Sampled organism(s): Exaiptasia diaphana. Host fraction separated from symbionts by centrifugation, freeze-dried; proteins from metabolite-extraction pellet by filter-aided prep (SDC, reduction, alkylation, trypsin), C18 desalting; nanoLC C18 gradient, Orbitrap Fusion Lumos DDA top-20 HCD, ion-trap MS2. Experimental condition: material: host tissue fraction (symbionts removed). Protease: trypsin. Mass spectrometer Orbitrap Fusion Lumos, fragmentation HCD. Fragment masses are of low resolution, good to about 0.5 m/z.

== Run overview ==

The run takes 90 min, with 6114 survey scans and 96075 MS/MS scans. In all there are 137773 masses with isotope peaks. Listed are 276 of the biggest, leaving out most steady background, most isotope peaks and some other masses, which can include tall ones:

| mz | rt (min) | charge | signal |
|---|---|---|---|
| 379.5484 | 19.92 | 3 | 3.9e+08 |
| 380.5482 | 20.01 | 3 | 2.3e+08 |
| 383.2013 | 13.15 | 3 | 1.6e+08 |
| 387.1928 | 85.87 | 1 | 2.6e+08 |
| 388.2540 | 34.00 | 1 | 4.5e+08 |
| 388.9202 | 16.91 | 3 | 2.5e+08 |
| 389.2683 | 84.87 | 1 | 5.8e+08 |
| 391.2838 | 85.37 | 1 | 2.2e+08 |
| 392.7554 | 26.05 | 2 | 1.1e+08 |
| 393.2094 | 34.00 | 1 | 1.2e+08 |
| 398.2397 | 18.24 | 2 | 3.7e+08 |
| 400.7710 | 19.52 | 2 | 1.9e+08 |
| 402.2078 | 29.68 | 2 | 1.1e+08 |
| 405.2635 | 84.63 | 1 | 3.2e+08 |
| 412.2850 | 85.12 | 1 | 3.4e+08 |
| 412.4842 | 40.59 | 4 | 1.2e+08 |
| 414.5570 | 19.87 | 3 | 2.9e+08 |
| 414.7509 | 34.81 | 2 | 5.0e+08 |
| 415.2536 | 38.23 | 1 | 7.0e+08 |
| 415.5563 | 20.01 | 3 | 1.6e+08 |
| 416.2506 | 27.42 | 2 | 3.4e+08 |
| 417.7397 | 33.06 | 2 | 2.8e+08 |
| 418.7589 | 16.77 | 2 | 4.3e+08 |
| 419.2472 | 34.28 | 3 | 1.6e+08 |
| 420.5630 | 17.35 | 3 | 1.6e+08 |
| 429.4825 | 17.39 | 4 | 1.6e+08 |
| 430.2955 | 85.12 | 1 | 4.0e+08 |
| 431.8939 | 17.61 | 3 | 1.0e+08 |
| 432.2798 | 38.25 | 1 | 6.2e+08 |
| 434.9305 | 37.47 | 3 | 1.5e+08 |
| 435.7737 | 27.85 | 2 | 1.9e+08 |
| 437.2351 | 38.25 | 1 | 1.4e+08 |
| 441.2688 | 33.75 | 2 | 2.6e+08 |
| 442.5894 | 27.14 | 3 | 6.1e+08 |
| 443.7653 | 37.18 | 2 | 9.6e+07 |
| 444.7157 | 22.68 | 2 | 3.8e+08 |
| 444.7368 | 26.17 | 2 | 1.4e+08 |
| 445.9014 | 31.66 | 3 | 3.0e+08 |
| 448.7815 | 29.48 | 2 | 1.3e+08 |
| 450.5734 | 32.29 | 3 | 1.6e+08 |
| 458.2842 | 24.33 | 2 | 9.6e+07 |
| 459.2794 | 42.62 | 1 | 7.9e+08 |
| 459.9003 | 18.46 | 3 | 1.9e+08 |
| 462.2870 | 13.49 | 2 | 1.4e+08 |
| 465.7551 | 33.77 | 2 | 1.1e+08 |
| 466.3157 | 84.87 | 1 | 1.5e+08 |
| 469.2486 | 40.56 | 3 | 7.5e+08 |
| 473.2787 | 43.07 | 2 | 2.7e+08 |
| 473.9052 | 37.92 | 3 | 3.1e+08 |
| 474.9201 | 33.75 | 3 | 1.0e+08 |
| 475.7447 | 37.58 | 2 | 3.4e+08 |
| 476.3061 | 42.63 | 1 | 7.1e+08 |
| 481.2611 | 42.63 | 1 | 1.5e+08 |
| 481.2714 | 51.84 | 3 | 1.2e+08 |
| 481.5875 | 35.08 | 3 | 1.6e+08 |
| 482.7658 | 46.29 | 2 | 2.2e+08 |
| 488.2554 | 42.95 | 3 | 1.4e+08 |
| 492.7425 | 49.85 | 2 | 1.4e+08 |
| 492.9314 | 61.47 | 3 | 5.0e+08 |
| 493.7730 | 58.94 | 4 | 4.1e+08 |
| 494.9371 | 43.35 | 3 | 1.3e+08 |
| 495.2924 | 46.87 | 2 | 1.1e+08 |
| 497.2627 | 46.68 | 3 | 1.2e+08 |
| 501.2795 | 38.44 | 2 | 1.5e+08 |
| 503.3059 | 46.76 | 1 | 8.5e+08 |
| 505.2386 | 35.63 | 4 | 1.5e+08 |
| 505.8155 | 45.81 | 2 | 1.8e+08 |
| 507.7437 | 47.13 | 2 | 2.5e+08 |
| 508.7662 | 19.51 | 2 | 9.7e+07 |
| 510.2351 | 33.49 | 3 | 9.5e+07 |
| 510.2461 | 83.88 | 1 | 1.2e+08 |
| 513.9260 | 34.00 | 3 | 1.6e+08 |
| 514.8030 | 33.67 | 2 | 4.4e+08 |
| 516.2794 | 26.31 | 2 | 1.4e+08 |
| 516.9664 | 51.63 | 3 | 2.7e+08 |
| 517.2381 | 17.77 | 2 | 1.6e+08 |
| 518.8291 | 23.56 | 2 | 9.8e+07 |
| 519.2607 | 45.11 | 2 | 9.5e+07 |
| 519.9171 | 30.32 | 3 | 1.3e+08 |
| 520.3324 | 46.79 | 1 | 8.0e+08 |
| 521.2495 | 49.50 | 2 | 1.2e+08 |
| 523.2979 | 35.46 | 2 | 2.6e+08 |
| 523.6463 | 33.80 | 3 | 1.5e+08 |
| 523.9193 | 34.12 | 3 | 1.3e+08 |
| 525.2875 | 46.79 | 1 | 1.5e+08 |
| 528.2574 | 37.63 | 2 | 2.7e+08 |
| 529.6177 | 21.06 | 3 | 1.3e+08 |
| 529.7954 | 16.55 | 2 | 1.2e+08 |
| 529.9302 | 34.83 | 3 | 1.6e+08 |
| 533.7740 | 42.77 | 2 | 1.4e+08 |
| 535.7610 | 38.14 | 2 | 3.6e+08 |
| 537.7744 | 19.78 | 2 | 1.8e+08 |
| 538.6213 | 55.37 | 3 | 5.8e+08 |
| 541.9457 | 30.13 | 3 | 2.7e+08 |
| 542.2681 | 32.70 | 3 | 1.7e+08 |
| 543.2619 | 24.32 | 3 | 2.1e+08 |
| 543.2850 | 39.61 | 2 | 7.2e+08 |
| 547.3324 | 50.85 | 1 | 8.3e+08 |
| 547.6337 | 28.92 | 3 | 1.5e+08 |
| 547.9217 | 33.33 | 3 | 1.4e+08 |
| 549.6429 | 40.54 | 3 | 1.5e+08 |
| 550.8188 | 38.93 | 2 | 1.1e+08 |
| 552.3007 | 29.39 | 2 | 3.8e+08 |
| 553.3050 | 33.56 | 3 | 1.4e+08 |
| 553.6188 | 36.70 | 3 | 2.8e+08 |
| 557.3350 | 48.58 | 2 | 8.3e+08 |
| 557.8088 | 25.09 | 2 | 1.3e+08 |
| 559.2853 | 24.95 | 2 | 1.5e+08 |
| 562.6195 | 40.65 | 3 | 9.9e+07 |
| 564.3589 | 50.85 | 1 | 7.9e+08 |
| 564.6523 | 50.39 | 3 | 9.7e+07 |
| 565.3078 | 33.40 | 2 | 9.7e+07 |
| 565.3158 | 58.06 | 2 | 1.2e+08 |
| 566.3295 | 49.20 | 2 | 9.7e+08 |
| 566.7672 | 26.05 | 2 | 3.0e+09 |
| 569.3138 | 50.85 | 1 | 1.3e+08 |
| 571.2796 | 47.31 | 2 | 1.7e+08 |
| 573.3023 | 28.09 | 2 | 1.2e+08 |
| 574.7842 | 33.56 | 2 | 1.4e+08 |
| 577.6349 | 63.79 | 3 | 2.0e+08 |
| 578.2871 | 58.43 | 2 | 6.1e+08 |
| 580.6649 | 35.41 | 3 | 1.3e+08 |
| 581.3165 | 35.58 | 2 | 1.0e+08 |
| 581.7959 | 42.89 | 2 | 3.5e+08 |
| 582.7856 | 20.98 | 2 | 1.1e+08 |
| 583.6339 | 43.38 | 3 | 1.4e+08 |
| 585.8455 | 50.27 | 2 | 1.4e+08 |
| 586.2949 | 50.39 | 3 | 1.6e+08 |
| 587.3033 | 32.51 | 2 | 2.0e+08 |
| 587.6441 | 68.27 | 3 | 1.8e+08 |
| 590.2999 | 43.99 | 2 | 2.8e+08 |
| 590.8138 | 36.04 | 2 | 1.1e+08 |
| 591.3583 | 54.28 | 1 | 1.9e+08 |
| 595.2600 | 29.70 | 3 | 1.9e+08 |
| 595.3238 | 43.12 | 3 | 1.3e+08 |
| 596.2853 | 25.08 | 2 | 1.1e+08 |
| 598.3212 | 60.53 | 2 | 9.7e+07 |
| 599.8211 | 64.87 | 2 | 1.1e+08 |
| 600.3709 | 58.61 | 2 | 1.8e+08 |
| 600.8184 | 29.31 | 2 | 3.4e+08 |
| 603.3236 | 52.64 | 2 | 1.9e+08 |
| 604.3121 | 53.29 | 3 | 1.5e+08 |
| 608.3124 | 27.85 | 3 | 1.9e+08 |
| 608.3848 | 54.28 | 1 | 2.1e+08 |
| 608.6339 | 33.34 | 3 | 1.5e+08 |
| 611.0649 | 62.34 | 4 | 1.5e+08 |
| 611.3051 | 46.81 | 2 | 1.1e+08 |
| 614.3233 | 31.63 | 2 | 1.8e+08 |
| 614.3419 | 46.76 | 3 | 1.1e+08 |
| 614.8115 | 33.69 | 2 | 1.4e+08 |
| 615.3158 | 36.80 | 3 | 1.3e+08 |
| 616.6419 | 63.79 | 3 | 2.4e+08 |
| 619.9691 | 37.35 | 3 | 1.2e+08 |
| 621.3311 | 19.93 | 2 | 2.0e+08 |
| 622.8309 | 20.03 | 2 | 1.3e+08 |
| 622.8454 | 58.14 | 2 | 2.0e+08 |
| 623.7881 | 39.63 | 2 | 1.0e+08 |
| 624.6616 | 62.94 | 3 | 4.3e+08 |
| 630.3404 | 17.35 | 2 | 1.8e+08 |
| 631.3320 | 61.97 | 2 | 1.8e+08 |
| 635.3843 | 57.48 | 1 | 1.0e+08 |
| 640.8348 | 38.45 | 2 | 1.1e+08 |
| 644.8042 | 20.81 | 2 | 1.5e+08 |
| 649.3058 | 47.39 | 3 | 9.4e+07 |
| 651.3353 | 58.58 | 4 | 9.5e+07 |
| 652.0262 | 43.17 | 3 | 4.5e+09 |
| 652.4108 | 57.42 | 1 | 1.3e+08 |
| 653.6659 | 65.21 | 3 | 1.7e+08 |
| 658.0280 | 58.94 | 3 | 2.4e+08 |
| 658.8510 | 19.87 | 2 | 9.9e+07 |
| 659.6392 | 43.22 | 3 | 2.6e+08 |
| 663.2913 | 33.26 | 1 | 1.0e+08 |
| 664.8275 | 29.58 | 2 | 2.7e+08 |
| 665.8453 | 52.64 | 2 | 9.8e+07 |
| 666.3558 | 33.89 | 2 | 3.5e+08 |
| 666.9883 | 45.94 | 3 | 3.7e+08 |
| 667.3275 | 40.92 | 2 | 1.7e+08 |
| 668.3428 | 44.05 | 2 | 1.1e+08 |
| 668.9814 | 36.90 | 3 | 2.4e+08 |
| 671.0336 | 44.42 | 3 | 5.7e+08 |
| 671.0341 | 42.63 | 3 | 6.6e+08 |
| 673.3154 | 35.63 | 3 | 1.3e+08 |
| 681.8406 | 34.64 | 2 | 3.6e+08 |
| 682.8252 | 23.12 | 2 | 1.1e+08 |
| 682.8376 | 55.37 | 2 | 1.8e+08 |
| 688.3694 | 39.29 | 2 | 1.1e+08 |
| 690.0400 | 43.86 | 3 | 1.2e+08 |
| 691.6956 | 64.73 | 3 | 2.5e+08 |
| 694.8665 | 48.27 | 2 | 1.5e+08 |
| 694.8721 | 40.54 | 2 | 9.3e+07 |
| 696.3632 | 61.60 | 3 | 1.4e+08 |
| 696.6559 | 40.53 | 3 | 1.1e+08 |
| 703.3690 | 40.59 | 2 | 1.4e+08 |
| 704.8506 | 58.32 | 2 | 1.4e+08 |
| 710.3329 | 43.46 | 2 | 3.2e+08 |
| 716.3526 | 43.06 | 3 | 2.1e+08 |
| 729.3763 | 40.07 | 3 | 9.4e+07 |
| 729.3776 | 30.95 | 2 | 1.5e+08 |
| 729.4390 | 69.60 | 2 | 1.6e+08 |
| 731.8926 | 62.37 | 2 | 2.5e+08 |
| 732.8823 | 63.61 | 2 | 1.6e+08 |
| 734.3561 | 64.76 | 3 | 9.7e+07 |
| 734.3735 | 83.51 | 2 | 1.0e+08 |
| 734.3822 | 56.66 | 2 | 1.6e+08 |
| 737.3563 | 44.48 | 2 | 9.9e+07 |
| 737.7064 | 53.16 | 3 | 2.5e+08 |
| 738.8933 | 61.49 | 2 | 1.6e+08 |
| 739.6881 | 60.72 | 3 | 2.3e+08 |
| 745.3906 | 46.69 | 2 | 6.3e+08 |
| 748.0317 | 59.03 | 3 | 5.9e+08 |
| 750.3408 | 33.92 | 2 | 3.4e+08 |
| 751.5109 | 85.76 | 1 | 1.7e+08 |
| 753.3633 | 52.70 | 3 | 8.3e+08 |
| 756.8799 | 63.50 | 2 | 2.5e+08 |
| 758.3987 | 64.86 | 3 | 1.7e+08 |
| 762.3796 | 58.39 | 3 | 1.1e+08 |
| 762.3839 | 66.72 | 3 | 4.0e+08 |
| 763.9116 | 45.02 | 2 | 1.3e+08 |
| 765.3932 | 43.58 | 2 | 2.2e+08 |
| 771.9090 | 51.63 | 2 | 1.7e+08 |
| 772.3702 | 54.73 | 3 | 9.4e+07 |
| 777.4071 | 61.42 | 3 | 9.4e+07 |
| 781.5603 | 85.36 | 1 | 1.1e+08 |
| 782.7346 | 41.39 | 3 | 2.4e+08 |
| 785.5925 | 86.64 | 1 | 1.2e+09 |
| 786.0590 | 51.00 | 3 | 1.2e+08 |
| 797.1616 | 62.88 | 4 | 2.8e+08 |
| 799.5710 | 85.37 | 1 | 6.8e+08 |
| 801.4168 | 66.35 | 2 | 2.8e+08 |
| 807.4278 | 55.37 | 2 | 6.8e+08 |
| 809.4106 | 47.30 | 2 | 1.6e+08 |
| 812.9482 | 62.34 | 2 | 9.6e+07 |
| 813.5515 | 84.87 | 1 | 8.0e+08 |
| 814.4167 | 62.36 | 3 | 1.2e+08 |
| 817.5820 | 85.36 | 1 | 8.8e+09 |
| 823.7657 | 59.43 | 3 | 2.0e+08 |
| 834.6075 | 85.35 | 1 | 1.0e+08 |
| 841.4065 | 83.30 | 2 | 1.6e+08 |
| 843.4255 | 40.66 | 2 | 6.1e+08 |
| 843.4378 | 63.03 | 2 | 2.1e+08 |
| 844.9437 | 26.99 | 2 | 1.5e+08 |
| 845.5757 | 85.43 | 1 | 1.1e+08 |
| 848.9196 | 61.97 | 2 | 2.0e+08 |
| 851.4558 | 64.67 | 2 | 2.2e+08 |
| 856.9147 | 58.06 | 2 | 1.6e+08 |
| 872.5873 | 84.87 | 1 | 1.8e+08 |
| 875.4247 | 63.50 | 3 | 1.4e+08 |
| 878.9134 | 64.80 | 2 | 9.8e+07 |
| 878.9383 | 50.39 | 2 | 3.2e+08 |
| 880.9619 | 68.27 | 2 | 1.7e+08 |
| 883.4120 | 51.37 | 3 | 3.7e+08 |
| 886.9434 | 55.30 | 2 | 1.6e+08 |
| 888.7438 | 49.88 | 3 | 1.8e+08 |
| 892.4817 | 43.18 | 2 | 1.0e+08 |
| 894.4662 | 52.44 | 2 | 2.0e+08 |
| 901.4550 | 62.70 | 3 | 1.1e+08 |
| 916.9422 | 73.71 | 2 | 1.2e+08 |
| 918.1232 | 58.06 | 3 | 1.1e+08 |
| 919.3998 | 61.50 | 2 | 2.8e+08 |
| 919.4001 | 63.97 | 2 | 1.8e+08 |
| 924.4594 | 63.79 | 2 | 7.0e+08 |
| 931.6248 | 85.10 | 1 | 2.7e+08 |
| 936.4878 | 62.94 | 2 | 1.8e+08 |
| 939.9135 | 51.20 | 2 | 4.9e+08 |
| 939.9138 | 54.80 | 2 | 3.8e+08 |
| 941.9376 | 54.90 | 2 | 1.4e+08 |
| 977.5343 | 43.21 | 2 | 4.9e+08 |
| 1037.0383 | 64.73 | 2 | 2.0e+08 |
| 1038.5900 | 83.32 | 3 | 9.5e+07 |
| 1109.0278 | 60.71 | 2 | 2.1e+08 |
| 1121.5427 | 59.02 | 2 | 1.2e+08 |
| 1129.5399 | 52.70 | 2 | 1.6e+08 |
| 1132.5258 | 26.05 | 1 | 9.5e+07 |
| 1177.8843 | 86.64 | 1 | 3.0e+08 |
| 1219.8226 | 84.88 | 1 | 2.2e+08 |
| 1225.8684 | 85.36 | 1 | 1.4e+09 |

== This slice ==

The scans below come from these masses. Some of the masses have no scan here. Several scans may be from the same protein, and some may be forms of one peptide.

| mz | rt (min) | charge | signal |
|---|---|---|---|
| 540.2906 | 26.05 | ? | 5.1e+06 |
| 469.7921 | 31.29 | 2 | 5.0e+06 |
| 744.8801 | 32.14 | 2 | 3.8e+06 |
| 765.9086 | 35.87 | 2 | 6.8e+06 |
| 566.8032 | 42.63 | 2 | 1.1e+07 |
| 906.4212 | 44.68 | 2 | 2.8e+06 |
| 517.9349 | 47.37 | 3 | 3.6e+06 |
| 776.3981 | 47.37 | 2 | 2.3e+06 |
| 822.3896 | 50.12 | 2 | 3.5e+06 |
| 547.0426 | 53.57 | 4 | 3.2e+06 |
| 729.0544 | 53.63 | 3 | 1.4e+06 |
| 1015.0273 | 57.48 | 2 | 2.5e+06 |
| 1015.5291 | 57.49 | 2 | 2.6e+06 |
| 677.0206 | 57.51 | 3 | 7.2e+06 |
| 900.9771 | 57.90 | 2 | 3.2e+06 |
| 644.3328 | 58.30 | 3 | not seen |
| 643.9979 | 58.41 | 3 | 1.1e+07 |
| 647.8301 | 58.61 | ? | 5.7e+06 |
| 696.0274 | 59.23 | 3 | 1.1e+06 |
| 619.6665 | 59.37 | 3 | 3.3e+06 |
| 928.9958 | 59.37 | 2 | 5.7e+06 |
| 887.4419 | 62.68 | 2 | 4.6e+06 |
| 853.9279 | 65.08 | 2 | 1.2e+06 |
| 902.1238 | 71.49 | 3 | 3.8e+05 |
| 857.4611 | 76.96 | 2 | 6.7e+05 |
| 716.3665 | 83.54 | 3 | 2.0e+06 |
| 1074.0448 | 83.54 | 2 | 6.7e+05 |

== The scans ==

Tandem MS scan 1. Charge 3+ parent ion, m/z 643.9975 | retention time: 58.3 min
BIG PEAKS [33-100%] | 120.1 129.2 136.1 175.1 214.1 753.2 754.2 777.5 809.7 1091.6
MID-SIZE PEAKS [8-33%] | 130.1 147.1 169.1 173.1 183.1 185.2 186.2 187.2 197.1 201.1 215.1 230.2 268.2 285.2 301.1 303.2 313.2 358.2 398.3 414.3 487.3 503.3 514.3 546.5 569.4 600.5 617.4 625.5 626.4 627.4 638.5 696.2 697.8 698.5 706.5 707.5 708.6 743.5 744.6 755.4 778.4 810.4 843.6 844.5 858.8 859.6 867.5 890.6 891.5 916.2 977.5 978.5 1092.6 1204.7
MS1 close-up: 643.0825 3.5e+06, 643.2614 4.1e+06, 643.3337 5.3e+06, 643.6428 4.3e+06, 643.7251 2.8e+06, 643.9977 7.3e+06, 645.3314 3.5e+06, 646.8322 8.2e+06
What each peak is: 175.1 = y1, 186.2 = a2, 197.1 = b2-NH3, 214.1 = b2, 285.2 = a3 or y2-H2O, 303.2 = y2, 313.2 = b3, 398.3 = a4, 414.3 = y3-H2O, 503.3 = y4, 546.5 = y9++, 617.4 = y5, 627.4 = a6, 638.5 = y11++, 696.2 = y12++, 753.2 = y13++, 777.5 = y6, 778.4 = y6 13C, 809.7 = y14++, 890.6 = y7, 891.5 = y7 13C, 916.2 = y16++, 977.5 = y8, 1091.6 = y9, 1092.6 = y9 13C, 1204.7 = y10
Hits:
#1 VNVLNDALNSIC[+57.0215]NAEKR	secure
From: Uncharacterized protein (A0A913XZU8)

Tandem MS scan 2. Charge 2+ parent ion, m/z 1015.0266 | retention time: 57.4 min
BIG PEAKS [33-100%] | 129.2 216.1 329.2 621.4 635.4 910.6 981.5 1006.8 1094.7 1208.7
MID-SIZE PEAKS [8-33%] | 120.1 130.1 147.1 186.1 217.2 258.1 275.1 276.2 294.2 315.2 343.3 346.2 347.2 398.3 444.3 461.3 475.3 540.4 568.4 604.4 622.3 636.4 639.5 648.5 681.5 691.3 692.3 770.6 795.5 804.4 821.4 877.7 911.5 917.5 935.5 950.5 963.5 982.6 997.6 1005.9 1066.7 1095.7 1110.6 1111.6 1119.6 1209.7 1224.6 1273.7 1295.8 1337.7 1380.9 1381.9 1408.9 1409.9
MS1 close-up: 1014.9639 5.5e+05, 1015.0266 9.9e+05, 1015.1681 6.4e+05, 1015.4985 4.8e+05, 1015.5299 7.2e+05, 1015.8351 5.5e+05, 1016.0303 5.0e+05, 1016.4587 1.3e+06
What each peak is: 129.2 = y1-H2O, 147.1 = y1, 276.2 = y2, 329.2 = y3-H2O, 347.2 = y3, 444.3 = y4-NH3, 461.3 = y4, 540.4 = a5, 568.4 = b5, 621.4 = y5, 622.3 = y5 13C, 648.5 = b12++, 681.5 = b6, 795.5 = b7, 804.4 = y7-NH3, 821.4 = y7, 910.6 = b8, 911.5 = b8 13C, 917.5 = y8-H2O, 935.5 = y8, 963.5 = b9-H2O, 981.5 = b9, 982.6 = b9 13C, 1005.9 = prec-H2O++, 1066.7 = a10, 1094.7 = b10, 1095.7 = b10 13C, 1119.6 = y10, 1208.7 = b11, 1209.7 = b11 13C, 1295.8 = b12, 1380.9 = a13, 1408.9 = b13, 1409.9 = b13 13C
Hits:
#1 VRVNVLNDALNSIC[+57.0215]NAEK	secure
From: Uncharacterized protein (A0A913XZU8)

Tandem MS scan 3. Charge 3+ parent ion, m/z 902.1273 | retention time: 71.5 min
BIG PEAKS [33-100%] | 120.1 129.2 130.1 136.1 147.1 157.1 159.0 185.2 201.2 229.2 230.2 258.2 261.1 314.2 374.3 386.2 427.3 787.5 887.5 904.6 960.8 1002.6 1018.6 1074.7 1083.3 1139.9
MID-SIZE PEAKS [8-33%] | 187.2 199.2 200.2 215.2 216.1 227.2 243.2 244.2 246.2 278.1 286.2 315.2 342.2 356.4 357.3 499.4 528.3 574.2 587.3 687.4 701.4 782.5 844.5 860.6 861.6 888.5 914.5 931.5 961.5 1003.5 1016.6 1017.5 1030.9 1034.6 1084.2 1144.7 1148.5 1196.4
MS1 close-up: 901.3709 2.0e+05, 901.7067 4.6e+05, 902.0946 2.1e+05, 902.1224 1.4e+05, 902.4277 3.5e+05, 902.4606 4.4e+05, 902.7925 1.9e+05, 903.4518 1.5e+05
What each peak is: 129.2 = y1-H2O, 147.1 = y1, 157.1 = a2, 185.2 = b2, 246.2 = y2, 286.2 = a3, 314.2 = b3, 427.3 = b4, 904.6 = y16++, 960.8 = y17++, 1016.6 = y9, 1018.6 = y18++, 1083.3 = y19++, 1139.9 = y20++, 1144.7 = y10 or b10, 1196.4 = y21++
Hits:
#1 ALELLEDLSC[+57.0215]SSLEKLNDEAEVVK	secure
From: T-complex protein 1 subunit theta (A0A913XV80)

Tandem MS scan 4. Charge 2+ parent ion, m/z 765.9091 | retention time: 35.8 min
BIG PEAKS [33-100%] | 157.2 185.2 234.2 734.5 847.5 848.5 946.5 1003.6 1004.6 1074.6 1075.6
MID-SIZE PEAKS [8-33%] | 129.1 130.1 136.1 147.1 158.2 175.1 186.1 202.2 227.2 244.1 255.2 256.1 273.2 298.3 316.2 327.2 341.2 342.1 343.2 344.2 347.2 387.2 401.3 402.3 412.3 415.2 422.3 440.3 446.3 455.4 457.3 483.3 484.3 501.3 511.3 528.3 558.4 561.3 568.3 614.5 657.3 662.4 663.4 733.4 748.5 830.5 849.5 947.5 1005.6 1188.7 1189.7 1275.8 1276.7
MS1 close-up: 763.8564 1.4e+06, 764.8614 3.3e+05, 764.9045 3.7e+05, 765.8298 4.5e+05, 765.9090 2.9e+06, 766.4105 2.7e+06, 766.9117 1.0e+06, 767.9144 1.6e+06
What each peak is: 129.1 = y1-H2O, 147.1 = y1, 157.2 = a2, 185.2 = b2, 234.2 = y2, 256.1 = b3, 343.2 = b4, 347.2 = y3, 440.3 = b5-NH3, 446.3 = y4, 457.3 = b5, 511.3 = b6-NH3, 528.3 = b6, 561.3 = y5, 568.3 = b7-NH3, 662.4 = y6, 733.4 = y7, 830.5 = y8-NH3, 847.5 = y8, 848.5 = y8 13C, 946.5 = y9, 947.5 = y9 13C, 1003.6 = y10, 1004.6 = y10 13C, 1074.6 = y11, 1075.6 = y11 13C, 1188.7 = y12, 1275.8 = y13, 1276.7 = y13 13C
Hits:
#1 ALASNAGVNATDVISK	secure
From: T-complex protein 1 subunit theta (A0A913XV80)

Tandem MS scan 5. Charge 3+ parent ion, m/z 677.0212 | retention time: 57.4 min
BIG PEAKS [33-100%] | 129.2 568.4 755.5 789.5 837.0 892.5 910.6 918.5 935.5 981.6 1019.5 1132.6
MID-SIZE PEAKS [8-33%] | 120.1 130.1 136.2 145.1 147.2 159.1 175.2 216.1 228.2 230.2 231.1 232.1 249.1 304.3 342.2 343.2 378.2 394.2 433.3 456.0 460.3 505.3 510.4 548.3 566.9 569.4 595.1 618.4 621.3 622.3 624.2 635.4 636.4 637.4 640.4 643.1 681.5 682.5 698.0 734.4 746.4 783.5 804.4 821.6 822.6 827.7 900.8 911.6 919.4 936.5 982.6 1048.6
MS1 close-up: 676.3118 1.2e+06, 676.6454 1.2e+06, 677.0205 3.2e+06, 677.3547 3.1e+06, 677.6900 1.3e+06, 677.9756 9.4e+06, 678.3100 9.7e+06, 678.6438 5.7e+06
The same neutral mass as scan 2, in a different charge state and at about the same time. The peaks in common include that scan's b5, b6, b8, b9, y1, y5, y7 and y8.
What each peak is: 147.2 = y1, 228.2 = a2, 231.1 = y4++, 456.0 = b8++, 568.4 = b5, 569.4 = b5 13C, 621.3 = y5, 622.3 = y5 13C, 681.5 = b6, 734.4 = y6, 804.4 = y7-NH3, 821.6 = y7, 910.6 = b8, 911.6 = b8 13C, 935.5 = y8, 936.5 = y8 13C, 981.6 = b9, 982.6 = b9 13C, 1048.6 = y9
Hits:
#1 VRVNVLNDALNSIC[+57.0215]NAEK	secure
From: Uncharacterized protein (A0A913XZU8)

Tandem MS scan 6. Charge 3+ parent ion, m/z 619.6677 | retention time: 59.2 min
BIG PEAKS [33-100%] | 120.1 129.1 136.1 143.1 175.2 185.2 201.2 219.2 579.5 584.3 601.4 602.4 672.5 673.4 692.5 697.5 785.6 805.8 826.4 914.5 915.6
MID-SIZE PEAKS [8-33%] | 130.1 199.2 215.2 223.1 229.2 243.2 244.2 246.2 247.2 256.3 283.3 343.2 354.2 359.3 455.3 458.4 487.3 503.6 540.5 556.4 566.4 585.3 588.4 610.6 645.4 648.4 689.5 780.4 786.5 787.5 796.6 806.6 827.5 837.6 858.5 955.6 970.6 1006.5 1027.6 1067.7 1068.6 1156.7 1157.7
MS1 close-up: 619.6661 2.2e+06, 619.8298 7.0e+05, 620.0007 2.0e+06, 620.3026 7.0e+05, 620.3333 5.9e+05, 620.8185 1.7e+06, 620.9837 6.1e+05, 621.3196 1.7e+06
What each peak is: 120.1 = F immonium, 175.2 = y1, 219.2 = a2, 229.2 = b2-H2O or y2-NH3, 246.2 = y2, 247.2 = b2, 359.3 = y3, 487.3 = y4, 584.3 = b12-H2O++ or y5-NH3, 601.4 = y5, 602.4 = y5 13C, 672.5 = y6, 673.4 = y6 13C, 785.6 = y7, 786.5 = y7 13C, 914.5 = y8, 1027.6 = y9, 1156.7 = y10
Hits:
#1 FVPGAGATEIELANQIAR	secure
From: T-complex protein 1 subunit theta (A0A913XV80)

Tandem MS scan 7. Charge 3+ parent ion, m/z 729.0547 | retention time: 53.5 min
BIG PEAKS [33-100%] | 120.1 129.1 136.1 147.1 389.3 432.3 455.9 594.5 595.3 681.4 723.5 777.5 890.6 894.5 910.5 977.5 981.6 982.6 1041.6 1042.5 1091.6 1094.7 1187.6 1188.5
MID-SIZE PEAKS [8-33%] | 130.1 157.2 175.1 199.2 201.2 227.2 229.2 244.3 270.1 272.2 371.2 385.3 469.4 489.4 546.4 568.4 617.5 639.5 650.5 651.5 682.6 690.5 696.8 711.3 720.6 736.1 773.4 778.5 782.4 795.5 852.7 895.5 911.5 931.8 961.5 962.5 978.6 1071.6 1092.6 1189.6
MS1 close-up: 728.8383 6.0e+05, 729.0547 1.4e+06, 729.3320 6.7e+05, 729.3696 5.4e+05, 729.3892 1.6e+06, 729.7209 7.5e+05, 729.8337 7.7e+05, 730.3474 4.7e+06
Compared with scan 5, the neutral mass is about 156.10 Da heavier. Shared peaks include scan 5's b5, b6, b8, b8++ and b9. Moved by the same mass: that scan's y5 to 777.5 (y6 here), y6 to 890.6 (y7 here), y7 to 977.5 (y8 here), y8 to 1091.6 (y9 here).
What each peak is: 157.2 = y1-H2O, 175.1 = y1, 432.3 = y3, 455.9 = b8++, 469.4 = b4, 489.4 = y8++, 546.4 = y9++, 568.4 = b5, 617.5 = y5, 639.5 = b12-H2O++, 681.4 = b6, 682.6 = b6 13C, 777.5 = y6, 795.5 = b7, 890.6 = y7, 910.5 = b8, 911.5 = b8 13C, 977.5 = y8, 978.6 = y8 13C, 981.6 = b9, 982.6 = b9 13C, 1091.6 = y9, 1092.6 = y9 13C, 1094.7 = b10
Hits:
#1 VRVNVLNDALNSIC[+57.0215]NAEKR	secure
From: Uncharacterized protein (A0A913XZU8)

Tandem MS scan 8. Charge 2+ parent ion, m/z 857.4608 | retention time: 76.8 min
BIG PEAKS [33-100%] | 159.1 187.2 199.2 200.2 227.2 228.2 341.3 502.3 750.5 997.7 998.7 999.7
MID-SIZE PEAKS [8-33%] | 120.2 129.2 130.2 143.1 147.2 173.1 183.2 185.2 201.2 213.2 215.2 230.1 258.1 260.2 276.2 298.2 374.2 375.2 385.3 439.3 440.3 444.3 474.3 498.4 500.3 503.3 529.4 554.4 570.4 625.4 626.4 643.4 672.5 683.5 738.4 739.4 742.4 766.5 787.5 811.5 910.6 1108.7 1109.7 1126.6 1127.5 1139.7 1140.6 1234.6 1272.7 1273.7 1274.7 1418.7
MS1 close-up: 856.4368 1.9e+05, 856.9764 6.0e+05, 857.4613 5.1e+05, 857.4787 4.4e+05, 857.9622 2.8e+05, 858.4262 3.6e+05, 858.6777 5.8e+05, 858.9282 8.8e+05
What each peak is: 159.1 = W immonium, 185.2 = a2, 213.2 = b2, 258.1 = y3-H2O, 276.2 = y3, 570.4 = b6, 683.5 = b7, 910.6 = b9, 1126.6 = y11-H2O, 1127.5 = y11-NH3, 1139.7 = b12, 1140.6 = b12 13C
Hits:
#1 LVTGQAINIDGGWLLSG	probable
From: Dehydrogenase/reductase SDR family member 6 (A0A913XAZ5)

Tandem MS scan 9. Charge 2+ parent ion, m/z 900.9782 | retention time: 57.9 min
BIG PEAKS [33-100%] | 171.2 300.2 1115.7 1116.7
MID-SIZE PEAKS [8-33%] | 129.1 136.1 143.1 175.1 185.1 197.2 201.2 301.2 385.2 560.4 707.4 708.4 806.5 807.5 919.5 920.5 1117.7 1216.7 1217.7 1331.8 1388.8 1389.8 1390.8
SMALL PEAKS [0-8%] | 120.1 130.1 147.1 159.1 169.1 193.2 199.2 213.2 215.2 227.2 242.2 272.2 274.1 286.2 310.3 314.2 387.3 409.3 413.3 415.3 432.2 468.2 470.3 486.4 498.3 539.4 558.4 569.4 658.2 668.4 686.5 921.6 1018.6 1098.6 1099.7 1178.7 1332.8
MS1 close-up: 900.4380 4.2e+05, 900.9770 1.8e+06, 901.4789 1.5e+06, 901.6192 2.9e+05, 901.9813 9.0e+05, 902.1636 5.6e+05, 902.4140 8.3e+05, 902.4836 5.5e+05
What each peak is: 120.1 = F immonium, 143.1 = a2, 171.2 = b2, 175.1 = y1, 272.2 = a3, 286.2 = y2-H2O, 300.2 = b3, 385.2 = a4, 413.3 = b4, 415.3 = y3-NH3, 432.2 = y3, 470.3 = b5, 558.4 = y9++, 560.4 = y4, 668.4 = b7-H2O, 707.4 = y5, 708.4 = y5 13C, 806.5 = y6, 807.5 = y6 13C, 919.5 = y7, 920.5 = y7 13C, 1018.6 = y8, 1098.6 = y9-NH3, 1115.7 = y9, 1116.7 = y9 13C, 1216.7 = y10, 1217.7 = y10 13C, 1331.8 = y11, 1332.8 = y11 13C, 1388.8 = y12, 1389.8 = y12 13C
Hits:
#1 VAEIGDTPVIVFQQER	secure
From: T-complex protein 1 subunit theta (A0A913XV80)

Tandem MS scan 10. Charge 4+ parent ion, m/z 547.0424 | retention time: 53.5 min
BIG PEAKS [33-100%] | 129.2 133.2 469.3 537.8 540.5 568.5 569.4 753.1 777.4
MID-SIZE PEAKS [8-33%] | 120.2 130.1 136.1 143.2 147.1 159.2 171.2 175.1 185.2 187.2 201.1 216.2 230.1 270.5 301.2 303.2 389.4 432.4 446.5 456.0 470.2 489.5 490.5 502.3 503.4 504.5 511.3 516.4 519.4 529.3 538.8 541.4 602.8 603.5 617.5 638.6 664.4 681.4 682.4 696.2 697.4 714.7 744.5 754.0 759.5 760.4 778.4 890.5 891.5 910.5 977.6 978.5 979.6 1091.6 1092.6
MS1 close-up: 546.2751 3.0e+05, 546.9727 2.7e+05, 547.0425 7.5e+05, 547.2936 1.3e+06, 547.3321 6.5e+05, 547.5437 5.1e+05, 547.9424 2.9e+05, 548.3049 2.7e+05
Same neutral mass as scan 7, in a different charge state and at about the same time. The peaks in common include that scan's b8, b8++, y1, y3, y6, y7, y8 and y9.
What each peak is: 175.1 = y1, 303.2 = y2, 389.4 = y6++ or b7-H2O++, 432.4 = y3, 456.0 = b8++, 469.3 = b4, 503.4 = y4, 568.5 = b5, 569.4 = b5 13C, 602.8 = y10++, 638.6 = y11++, 681.4 = b6, 753.1 = y13++, 777.4 = y6, 778.4 = y6 13C, 890.5 = y7, 910.5 = b8, 977.6 = y8, 1091.6 = y9, 1092.6 = y9 13C
Hits:
#1 VRVNVLNDALNSIC[+57.0215]NAEKR	secure
From: Uncharacterized protein (A0A913XZU8)

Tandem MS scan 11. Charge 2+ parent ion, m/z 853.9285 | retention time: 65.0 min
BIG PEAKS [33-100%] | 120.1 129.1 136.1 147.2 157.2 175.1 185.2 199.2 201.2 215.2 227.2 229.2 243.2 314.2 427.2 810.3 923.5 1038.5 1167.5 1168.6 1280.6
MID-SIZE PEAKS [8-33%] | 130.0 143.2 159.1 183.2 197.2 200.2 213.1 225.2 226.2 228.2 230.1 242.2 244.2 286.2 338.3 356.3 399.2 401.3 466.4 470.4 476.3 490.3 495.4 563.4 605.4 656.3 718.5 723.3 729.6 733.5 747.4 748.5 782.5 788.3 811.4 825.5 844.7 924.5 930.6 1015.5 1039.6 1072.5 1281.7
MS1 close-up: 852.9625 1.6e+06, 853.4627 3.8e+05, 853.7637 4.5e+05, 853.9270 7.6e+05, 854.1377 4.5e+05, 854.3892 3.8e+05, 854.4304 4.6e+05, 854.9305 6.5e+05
Relative to scan 3, the neutral mass is about 997.52 Da lighter. The peaks in common include that scan's b2, b3, b4 and y1.
What each peak is: 129.1 = y1-H2O, 147.2 = y1, 157.2 = a2, 185.2 = b2, 286.2 = a3, 314.2 = b3, 399.2 = a4, 427.2 = b4, 476.3 = y4, 563.4 = y5, 723.3 = y6, 810.3 = y7, 811.4 = y7 13C, 923.5 = y8, 924.5 = y8 13C, 1038.5 = y9, 1039.6 = y9 13C, 1167.5 = y10, 1168.6 = y10 13C, 1280.6 = y11, 1281.7 = y11 13C
Hits:
#1 ALELLEDLSC[+57.0215]SSLEK	secure
From: T-complex protein 1 subunit theta (A0A913XV80)

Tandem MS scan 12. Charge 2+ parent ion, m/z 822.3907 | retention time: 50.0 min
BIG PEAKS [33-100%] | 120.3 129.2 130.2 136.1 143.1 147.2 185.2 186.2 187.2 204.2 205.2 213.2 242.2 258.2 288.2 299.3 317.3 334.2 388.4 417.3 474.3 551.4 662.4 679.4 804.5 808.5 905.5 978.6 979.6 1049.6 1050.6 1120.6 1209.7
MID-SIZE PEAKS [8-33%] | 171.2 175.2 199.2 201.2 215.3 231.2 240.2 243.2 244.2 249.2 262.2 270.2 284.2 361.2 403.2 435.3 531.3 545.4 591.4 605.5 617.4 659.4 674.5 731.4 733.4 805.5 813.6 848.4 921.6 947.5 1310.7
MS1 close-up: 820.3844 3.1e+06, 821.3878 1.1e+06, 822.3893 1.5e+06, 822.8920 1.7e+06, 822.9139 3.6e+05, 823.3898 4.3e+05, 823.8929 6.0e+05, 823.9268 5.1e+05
What each peak is: 129.2 = y1-H2O, 136.1 = Y immonium, 147.2 = y1, 187.2 = b2-H2O, 204.2 = y2, 299.3 = y3-H2O, 317.3 = y3, 334.2 = b3, 388.4 = y4, 417.3 = b4-H2O, 435.3 = b4, 551.4 = y5, 605.5 = y11++, 679.4 = y6, 808.5 = y7, 813.6 = prec-H2O++, 921.6 = y8, 947.5 = b9-H2O, 978.6 = y9, 979.6 = y9 13C, 1049.6 = y10, 1050.6 = y10 13C, 1209.7 = y11, 1310.7 = y12 or b12-NH3
Hits:
#1 FGETC[+57.0215]AGLEQYAIGK	secure
From: T-complex protein 1 subunit theta (A0A913XV80)

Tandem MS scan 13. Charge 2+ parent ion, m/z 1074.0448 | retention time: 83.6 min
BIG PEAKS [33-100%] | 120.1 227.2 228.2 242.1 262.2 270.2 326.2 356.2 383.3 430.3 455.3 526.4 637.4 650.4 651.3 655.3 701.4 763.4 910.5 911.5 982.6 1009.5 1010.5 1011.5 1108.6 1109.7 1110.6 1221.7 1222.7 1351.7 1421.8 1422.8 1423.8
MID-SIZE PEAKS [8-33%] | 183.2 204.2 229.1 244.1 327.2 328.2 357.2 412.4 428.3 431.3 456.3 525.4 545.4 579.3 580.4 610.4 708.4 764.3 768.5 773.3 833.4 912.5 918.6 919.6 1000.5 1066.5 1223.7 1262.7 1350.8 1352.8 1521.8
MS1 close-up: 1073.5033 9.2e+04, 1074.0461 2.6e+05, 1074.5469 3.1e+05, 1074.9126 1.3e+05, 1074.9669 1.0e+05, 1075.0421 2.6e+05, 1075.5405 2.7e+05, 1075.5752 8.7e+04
What each peak is: 120.1 = F immonium, 262.2 = y2, 579.3 = y5, 610.4 = b6-NH3, 650.4 = y6, 708.4 = b7-H2O, 763.4 = y7, 764.3 = y7 13C, 910.5 = y8, 1009.5 = y9, 1108.6 = y10, 1221.7 = y11, 1350.8 = y12, 1421.8 = y13
Hits:
#1 LGTPEEVAELVVFLASDDSR	secure
From: Dehydrogenase/reductase SDR family member 6 (A0A913XAZ5)

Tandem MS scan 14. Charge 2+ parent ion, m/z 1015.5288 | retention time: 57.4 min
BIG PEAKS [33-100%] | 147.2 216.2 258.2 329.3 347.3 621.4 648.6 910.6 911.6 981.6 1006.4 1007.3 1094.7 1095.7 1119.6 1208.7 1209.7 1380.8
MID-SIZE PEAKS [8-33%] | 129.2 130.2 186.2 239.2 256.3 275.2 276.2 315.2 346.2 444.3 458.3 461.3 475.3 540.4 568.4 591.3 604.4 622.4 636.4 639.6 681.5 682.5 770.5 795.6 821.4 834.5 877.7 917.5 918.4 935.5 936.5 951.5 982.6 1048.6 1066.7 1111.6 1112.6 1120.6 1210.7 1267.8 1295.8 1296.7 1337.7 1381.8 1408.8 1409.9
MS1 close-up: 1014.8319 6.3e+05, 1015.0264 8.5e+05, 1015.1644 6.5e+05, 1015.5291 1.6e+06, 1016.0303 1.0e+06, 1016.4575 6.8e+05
What each peak is: 129.2 = y1-H2O, 147.2 = y1, 239.2 = b2-NH3, 256.3 = b2, 258.2 = y2-H2O, 276.2 = y2, 329.3 = y3-H2O, 347.3 = y3, 444.3 = y4-NH3, 461.3 = y4, 540.4 = a5, 568.4 = b5, 621.4 = y5, 622.4 = y5 13C, 648.6 = b12++, 681.5 = b6, 795.6 = b7, 821.4 = y7, 877.7 = b16++, 910.6 = b8, 911.6 = b8 13C, 917.5 = y8-H2O, 935.5 = y8, 936.5 = y8 13C, 981.6 = b9, 982.6 = b9 13C, 1006.4 = prec-H2O++, 1048.6 = y9, 1066.7 = a10, 1094.7 = b10, 1095.7 = b10 13C, 1119.6 = y10, 1120.6 = y10 13C, 1208.7 = b11, 1209.7 = b11 13C, 1267.8 = a12, 1295.8 = b12, 1296.7 = b12 13C, 1408.8 = b13, 1409.9 = b13 13C
Hits:
#1 VRVNVLNDALNSIC[+57.0215]NAEK selected as M+1	secure
From: Uncharacterized protein (A0A913XZU8)

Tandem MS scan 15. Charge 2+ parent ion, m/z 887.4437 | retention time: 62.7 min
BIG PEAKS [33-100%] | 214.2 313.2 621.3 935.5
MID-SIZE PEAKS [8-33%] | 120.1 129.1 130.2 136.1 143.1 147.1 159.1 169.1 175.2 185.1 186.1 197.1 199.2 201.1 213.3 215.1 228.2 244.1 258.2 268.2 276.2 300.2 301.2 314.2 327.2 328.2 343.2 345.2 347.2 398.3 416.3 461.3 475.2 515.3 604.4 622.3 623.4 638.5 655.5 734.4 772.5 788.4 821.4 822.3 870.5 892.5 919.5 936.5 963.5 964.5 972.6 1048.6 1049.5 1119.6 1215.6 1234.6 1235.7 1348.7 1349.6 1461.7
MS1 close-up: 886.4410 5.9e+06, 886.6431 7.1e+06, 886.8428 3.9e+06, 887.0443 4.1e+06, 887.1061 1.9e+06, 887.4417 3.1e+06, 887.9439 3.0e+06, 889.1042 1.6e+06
Relative to scan 1, the neutral mass is about 156.10 Da lighter. The peaks in common include that scan's b2 and b3. Moved by the same mass: scan 1's y2 to 147.1 (y1 here), y4 to 347.2 (y3 here), y5 to 461.3 (y4 here), y6 to 621.3 (y5 here), y7 to 734.4 (y6 here).
What each peak is: 129.1 = y1-H2O, 147.1 = y1, 186.1 = a2, 197.1 = b2-NH3, 214.2 = b2, 258.2 = y2-H2O, 276.2 = y2, 313.2 = b3, 347.2 = y3, 398.3 = a4, 461.3 = y4, 621.3 = y5, 622.3 = y5 13C, 655.5 = b6, 734.4 = y6, 821.4 = y7, 822.3 = y7 13C, 935.5 = y8, 1048.6 = y9, 1049.5 = y9 13C, 1119.6 = y10, 1234.6 = y11, 1235.7 = y11 13C, 1348.7 = y12, 1349.6 = y12 13C, 1461.7 = y13
Hits:
#1 VNVLNDALNSIC[+57.0215]NAEK	secure
From: Uncharacterized protein (A0A913XZU8)

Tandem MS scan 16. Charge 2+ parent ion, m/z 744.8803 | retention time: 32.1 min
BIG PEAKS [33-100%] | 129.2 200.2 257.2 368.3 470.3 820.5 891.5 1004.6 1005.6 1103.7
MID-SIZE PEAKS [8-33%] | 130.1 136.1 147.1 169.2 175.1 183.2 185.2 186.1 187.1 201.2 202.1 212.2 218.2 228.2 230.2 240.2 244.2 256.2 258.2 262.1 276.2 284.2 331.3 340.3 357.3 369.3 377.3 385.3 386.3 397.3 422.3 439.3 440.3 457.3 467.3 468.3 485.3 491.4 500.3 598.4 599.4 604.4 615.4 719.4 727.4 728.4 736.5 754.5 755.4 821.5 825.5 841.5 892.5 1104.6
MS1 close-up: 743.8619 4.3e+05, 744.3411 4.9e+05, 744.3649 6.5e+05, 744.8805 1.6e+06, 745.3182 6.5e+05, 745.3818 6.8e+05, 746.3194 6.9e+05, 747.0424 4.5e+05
What each peak is: 129.2 = y1-H2O, 147.1 = y1, 169.2 = b2-H2O, 187.1 = b2, 230.2 = a3, 240.2 = b3-H2O, 258.2 = b3, 276.2 = y2, 368.3 = b4-H2O, 377.3 = y3, 386.3 = b4, 457.3 = a5, 467.3 = b5-H2O, 485.3 = b5, 491.4 = y4, 598.4 = b6, 604.4 = y5, 719.4 = y6, 820.5 = y7, 821.5 = y7 13C, 891.5 = y8, 892.5 = y8 13C, 1004.6 = y9, 1005.6 = y9 13C, 1103.7 = y10, 1104.6 = y10 13C
Hits:
#1 EGAQVIATDINTEK	secure
From: Dehydrogenase/reductase SDR family member 6 (A0A913XAZ5)

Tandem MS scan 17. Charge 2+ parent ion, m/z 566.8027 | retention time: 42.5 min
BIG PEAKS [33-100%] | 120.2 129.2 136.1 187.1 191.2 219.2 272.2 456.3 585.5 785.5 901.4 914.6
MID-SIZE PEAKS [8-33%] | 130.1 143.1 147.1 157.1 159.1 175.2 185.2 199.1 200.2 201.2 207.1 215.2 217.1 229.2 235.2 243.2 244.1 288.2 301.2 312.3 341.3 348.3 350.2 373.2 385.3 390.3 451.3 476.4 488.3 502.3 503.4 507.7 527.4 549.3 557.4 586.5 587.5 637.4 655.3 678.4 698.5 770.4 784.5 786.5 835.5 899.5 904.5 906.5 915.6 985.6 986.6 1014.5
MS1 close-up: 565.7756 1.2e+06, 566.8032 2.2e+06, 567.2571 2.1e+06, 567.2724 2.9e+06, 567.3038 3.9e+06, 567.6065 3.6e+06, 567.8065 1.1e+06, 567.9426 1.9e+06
What each peak is: 157.1 = y1-H2O, 175.2 = y1, 191.2 = a2, 201.2 = b2-H2O, 219.2 = b2, 272.2 = y2, 348.3 = b3, 385.3 = y3, 456.3 = y4, 585.5 = y5, 586.5 = y5 13C, 698.5 = y6, 785.5 = y7, 786.5 = y7 13C, 914.6 = y8, 915.6 = y8 13C, 985.6 = y9, 986.6 = y9 13C
Hits:
#1 FAESLEAIPR	secure
From: T-complex protein 1 subunit theta (A0A913XV80)

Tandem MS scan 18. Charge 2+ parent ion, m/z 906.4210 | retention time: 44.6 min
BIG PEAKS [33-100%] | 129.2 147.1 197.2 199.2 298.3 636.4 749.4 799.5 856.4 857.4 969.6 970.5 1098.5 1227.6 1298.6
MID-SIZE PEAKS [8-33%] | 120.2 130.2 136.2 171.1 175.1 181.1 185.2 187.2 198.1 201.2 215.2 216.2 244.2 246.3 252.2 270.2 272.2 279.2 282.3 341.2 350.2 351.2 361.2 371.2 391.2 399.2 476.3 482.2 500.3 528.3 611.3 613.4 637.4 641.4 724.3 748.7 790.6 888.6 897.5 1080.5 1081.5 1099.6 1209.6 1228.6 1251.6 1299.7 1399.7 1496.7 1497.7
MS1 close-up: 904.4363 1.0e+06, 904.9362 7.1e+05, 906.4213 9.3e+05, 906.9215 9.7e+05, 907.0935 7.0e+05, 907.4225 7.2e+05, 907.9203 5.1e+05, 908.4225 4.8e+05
What each peak is: 129.2 = y1-H2O, 136.2 = Y immonium, 147.1 = y1, 187.2 = a2, 197.2 = b2-H2O, 215.2 = b2, 246.3 = y2, 298.3 = b3-H2O, 361.2 = y3, 476.3 = y4, 636.4 = y5, 637.4 = y5 13C, 799.5 = y6 or y14++, 856.4 = y7, 857.4 = y7 13C, 897.5 = prec-H2O++, 969.6 = y8, 970.5 = y8 13C, 1080.5 = y9-H2O, 1098.5 = y9, 1099.6 = y9 13C, 1209.6 = y10-H2O, 1227.6 = y10, 1228.6 = y10 13C, 1298.6 = y11, 1299.7 = y11 13C, 1399.7 = y12, 1496.7 = y13, 1497.7 = y13 13C
Hits:
#1 ITTPTAEELGYC[+57.0215]DDVK	secure
From: T-complex protein 1 subunit theta (A0A913XV80)

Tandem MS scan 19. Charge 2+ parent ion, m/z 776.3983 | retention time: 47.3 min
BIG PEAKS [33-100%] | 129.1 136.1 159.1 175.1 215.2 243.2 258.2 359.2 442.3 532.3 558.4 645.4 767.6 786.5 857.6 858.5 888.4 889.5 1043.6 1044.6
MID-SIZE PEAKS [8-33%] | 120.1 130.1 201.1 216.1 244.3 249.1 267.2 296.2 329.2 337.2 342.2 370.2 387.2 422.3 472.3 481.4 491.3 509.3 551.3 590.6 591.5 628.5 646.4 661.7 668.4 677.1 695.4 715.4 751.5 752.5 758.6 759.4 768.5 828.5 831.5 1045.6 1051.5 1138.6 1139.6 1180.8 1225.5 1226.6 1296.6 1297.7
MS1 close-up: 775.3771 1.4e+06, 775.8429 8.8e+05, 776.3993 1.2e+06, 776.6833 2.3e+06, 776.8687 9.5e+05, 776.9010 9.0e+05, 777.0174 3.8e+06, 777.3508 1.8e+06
What each peak is: 159.1 = W immonium, 175.1 = y1, 215.2 = a2, 243.2 = b2, 342.2 = y3-NH3, 359.2 = y3, 472.3 = y4, 481.4 = a4, 491.3 = b4-H2O, 509.3 = b4, 695.4 = b5, 767.6 = prec-H2O++, 786.5 = y7, 857.6 = y8, 858.5 = y8 13C, 1043.6 = y9, 1180.8 = y10
Hits:
#1 EIEHWASNLLPSR	secure
From: Uncharacterized protein (A0A913XZU8)

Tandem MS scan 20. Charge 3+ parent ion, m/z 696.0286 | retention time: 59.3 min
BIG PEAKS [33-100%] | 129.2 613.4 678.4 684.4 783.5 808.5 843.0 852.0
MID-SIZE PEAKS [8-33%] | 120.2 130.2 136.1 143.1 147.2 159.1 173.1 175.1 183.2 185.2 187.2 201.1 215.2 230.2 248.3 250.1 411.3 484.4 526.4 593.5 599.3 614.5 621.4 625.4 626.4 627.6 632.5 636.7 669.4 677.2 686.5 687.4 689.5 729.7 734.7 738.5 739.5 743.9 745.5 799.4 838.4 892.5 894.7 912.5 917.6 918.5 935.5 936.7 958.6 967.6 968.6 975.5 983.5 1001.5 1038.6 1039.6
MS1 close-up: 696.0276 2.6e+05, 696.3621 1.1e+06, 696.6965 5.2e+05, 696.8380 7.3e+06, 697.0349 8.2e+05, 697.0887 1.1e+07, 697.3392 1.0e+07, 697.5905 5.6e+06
Relative to scan 5, the neutral mass is about 57.02 Da heavier. The peaks in common include scan 5's y1, y5 and y8. Moved by the same mass, divided by the ion's charge: scan 5's b5 to 625.4, b6 to 738.5, b8 to 967.6, b8++ to 484.4, b9 to 1038.6.
What each peak is: 129.2 = a1 or y1-H2O, 147.2 = y1, 411.3 = y7++, 484.4 = b8++, 526.4 = b4, 621.4 = y5, 625.4 = b5, 626.4 = b5 13C, 677.2 = b12++, 738.5 = b6, 838.4 = y15++, 918.5 = y8-NH3, 935.5 = y8, 967.6 = b8, 968.6 = b8 13C, 1038.6 = b9, 1039.6 = b9 13C
Hits:
#1 [+57.0215]-VRVNVLNDALNSIC[+57.0215]NAEK	uncertain
From: Uncharacterized protein (A0A913XZU8), if the peptide is right

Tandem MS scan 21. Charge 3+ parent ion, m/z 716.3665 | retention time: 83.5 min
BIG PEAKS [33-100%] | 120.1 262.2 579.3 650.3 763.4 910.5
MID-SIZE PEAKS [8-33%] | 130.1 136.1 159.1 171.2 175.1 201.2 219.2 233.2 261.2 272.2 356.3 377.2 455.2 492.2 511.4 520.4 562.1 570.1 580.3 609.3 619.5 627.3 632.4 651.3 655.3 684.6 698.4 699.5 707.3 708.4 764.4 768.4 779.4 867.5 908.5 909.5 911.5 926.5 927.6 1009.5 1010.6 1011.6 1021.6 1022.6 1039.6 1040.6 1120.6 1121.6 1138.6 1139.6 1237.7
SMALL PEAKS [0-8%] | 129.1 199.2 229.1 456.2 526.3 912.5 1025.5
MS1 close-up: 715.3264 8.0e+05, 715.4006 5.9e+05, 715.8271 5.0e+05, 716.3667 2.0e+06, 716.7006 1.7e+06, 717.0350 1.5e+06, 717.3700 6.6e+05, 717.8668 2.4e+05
Same neutral mass as scan 13, in a different charge state and at about the same time. The peaks in common include scan 13's y2, y5, y6, y7, y8 and y9.
What each peak is: 120.1 = F immonium, 171.2 = b2, 175.1 = y1, 262.2 = y2, 272.2 = b3, 377.2 = y3, 492.2 = y4, 511.4 = b10-H2O++, 520.4 = b10++, 570.1 = b11++, 579.3 = y5, 580.3 = y5 13C, 609.3 = b6-H2O, 619.5 = b12++, 627.3 = b6, 650.3 = y6, 651.3 = y6 13C, 698.4 = a7, 708.4 = b7-H2O, 763.4 = y7, 764.4 = y7 13C, 779.4 = b8-H2O, 908.5 = b9-H2O, 909.5 = b9-H2O 13C, 910.5 = y8, 911.5 = y8 13C, 926.5 = b9, 927.6 = b9 13C, 1009.5 = y9, 1010.6 = y9 13C, 1021.6 = b10-H2O, 1022.6 = b10-H2O 13C, 1039.6 = b10, 1040.6 = b10 13C, 1120.6 = b11-H2O, 1121.6 = b11-H2O 13C, 1138.6 = b11, 1139.6 = b11 13C, 1237.7 = b12
Hits:
#1 LGTPEEVAELVVFLASDDSR	secure
From: Dehydrogenase/reductase SDR family member 6 (A0A913XAZ5)

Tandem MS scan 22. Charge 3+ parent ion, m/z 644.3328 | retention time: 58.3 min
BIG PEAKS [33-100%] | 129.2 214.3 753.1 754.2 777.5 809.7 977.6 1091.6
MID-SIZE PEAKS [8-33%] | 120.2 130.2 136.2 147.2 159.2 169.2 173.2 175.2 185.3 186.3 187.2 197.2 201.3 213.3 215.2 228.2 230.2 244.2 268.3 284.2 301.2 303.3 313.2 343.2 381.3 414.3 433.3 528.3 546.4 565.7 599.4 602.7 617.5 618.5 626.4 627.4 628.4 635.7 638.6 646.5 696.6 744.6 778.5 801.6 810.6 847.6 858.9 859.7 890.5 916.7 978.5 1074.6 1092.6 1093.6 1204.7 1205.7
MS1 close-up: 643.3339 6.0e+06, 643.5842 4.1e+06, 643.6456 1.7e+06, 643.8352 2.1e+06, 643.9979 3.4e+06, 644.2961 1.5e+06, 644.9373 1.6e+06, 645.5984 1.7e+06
What each peak is: 175.2 = y1, 186.3 = a2, 197.2 = b2-NH3, 214.3 = b2, 303.3 = y2, 313.2 = b3, 414.3 = y3-H2O, 546.4 = y9++, 599.4 = y5-H2O, 617.5 = y5, 618.5 = y5 13C, 627.4 = a6, 638.6 = y11++, 753.1 = y13++, 777.5 = y6, 778.5 = y6 13C, 809.7 = y14++, 890.5 = y7, 977.6 = y8, 978.5 = y8 13C, 1074.6 = y9-NH3, 1091.6 = y9, 1092.6 = y9 13C, 1204.7 = y10, 1205.7 = y10 13C
Hits:
#1 VNVLNDALNSIC[+57.0215]NAEKR selected as M+1	secure
From: Uncharacterized protein (A0A913XZU8)

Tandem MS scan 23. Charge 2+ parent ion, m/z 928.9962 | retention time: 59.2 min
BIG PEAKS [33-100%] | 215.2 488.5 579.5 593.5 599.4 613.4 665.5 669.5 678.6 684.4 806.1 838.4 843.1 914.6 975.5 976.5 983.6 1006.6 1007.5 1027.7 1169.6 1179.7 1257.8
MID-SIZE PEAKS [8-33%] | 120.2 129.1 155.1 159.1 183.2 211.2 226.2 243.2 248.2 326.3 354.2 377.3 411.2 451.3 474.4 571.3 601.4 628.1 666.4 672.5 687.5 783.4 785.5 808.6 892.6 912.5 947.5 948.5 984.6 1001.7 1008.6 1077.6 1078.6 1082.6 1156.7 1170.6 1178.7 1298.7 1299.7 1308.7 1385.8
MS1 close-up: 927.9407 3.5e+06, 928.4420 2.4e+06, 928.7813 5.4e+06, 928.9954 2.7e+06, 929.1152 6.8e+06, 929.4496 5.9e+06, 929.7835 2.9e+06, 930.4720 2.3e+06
Same neutral mass as scan 6, at another charge and at about the same time. Recurring here: that scan's y5, y6, y7, y8, y9 and y10.
What each peak is: 326.3 = b3-H2O, 601.4 = y5, 672.5 = y6, 785.5 = y7, 806.1 = y16++, 914.6 = y8, 1027.7 = y9, 1156.7 = y10, 1257.8 = y11, 1385.8 = y13
Hits:
#1 FVPGAGATEIELANQIAR	probable
From: T-complex protein 1 subunit theta (A0A913XV80)

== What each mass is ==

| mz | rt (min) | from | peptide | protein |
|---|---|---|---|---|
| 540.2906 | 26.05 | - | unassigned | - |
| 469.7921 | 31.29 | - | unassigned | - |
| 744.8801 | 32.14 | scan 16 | EGAQVIATDINTEK | Dehydrogenase/reductase SDR family member 6 (A0A913XAZ5) |
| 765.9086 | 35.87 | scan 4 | ALASNAGVNATDVISK | T-complex protein 1 subunit theta (A0A913XV80) |
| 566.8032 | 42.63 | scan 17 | FAESLEAIPR | T-complex protein 1 subunit theta (A0A913XV80) |
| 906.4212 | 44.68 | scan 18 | ITTPTAEELGYC[+57.0215]DDVK | T-complex protein 1 subunit theta (A0A913XV80) |
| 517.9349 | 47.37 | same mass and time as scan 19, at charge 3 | EIEHWASNLLPSR | Uncharacterized protein (A0A913XZU8) |
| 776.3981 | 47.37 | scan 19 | EIEHWASNLLPSR | Uncharacterized protein (A0A913XZU8) |
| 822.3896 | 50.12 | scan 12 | FGETC[+57.0215]AGLEQYAIGK | T-complex protein 1 subunit theta (A0A913XV80) |
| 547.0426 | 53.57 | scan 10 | VRVNVLNDALNSIC[+57.0215]NAEKR | Uncharacterized protein (A0A913XZU8) |
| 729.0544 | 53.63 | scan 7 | VRVNVLNDALNSIC[+57.0215]NAEKR | Uncharacterized protein (A0A913XZU8) |
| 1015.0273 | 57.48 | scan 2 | VRVNVLNDALNSIC[+57.0215]NAEK | Uncharacterized protein (A0A913XZU8) |
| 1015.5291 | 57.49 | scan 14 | VRVNVLNDALNSIC[+57.0215]NAEK selected as M+1 | Uncharacterized protein (A0A913XZU8) |
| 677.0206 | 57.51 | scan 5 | VRVNVLNDALNSIC[+57.0215]NAEK | Uncharacterized protein (A0A913XZU8) |
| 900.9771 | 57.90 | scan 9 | VAEIGDTPVIVFQQER | T-complex protein 1 subunit theta (A0A913XV80) |
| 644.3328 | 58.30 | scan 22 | VNVLNDALNSIC[+57.0215]NAEKR selected as M+1 | Uncharacterized protein (A0A913XZU8) |
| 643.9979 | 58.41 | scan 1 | VNVLNDALNSIC[+57.0215]NAEKR | Uncharacterized protein (A0A913XZU8) |
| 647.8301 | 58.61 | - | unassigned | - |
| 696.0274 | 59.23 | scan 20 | [+57.0215]-VRVNVLNDALNSIC[+57.0215]NAEK (uncertain) | Uncharacterized protein (A0A913XZU8), if the peptide is right |
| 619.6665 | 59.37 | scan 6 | FVPGAGATEIELANQIAR | T-complex protein 1 subunit theta (A0A913XV80) |
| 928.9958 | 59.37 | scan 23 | FVPGAGATEIELANQIAR | T-complex protein 1 subunit theta (A0A913XV80) |
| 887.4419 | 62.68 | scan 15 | VNVLNDALNSIC[+57.0215]NAEK | Uncharacterized protein (A0A913XZU8) |
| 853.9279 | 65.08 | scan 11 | ALELLEDLSC[+57.0215]SSLEK | T-complex protein 1 subunit theta (A0A913XV80) |
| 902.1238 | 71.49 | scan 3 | ALELLEDLSC[+57.0215]SSLEKLNDEAEVVK | T-complex protein 1 subunit theta (A0A913XV80) |
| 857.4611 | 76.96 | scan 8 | LVTGQAINIDGGWLLSG | Dehydrogenase/reductase SDR family member 6 (A0A913XAZ5) |
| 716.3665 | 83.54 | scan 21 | LGTPEEVAELVVFLASDDSR | Dehydrogenase/reductase SDR family member 6 (A0A913XAZ5) |
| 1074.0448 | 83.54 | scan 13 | LGTPEEVAELVVFLASDDSR | Dehydrogenase/reductase SDR family member 6 (A0A913XAZ5) |

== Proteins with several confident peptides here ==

- Scans 1, 2, 5, 7, 10, 14, 15, 19 and 22: 5 peptides of Uncharacterized protein (A0A913XZU8). These scans cover residues 2-20 and 85-97 of its 130 residues. Scan 20 may belong here too.
- Scans 3, 4, 6, 9, 11, 12, 17, 18 and 23: 8 peptides of T-complex protein 1 subunit theta (A0A913XV80). These scans cover residues 139-162, 313-344 and 385-443 of its 517 residues.
- Scans 8, 13, 16 and 21: 3 peptides of Dehydrogenase/reductase SDR family member 6 (A0A913XAZ5). These scans cover residues 33-46 and 215-251 of its 251 residues.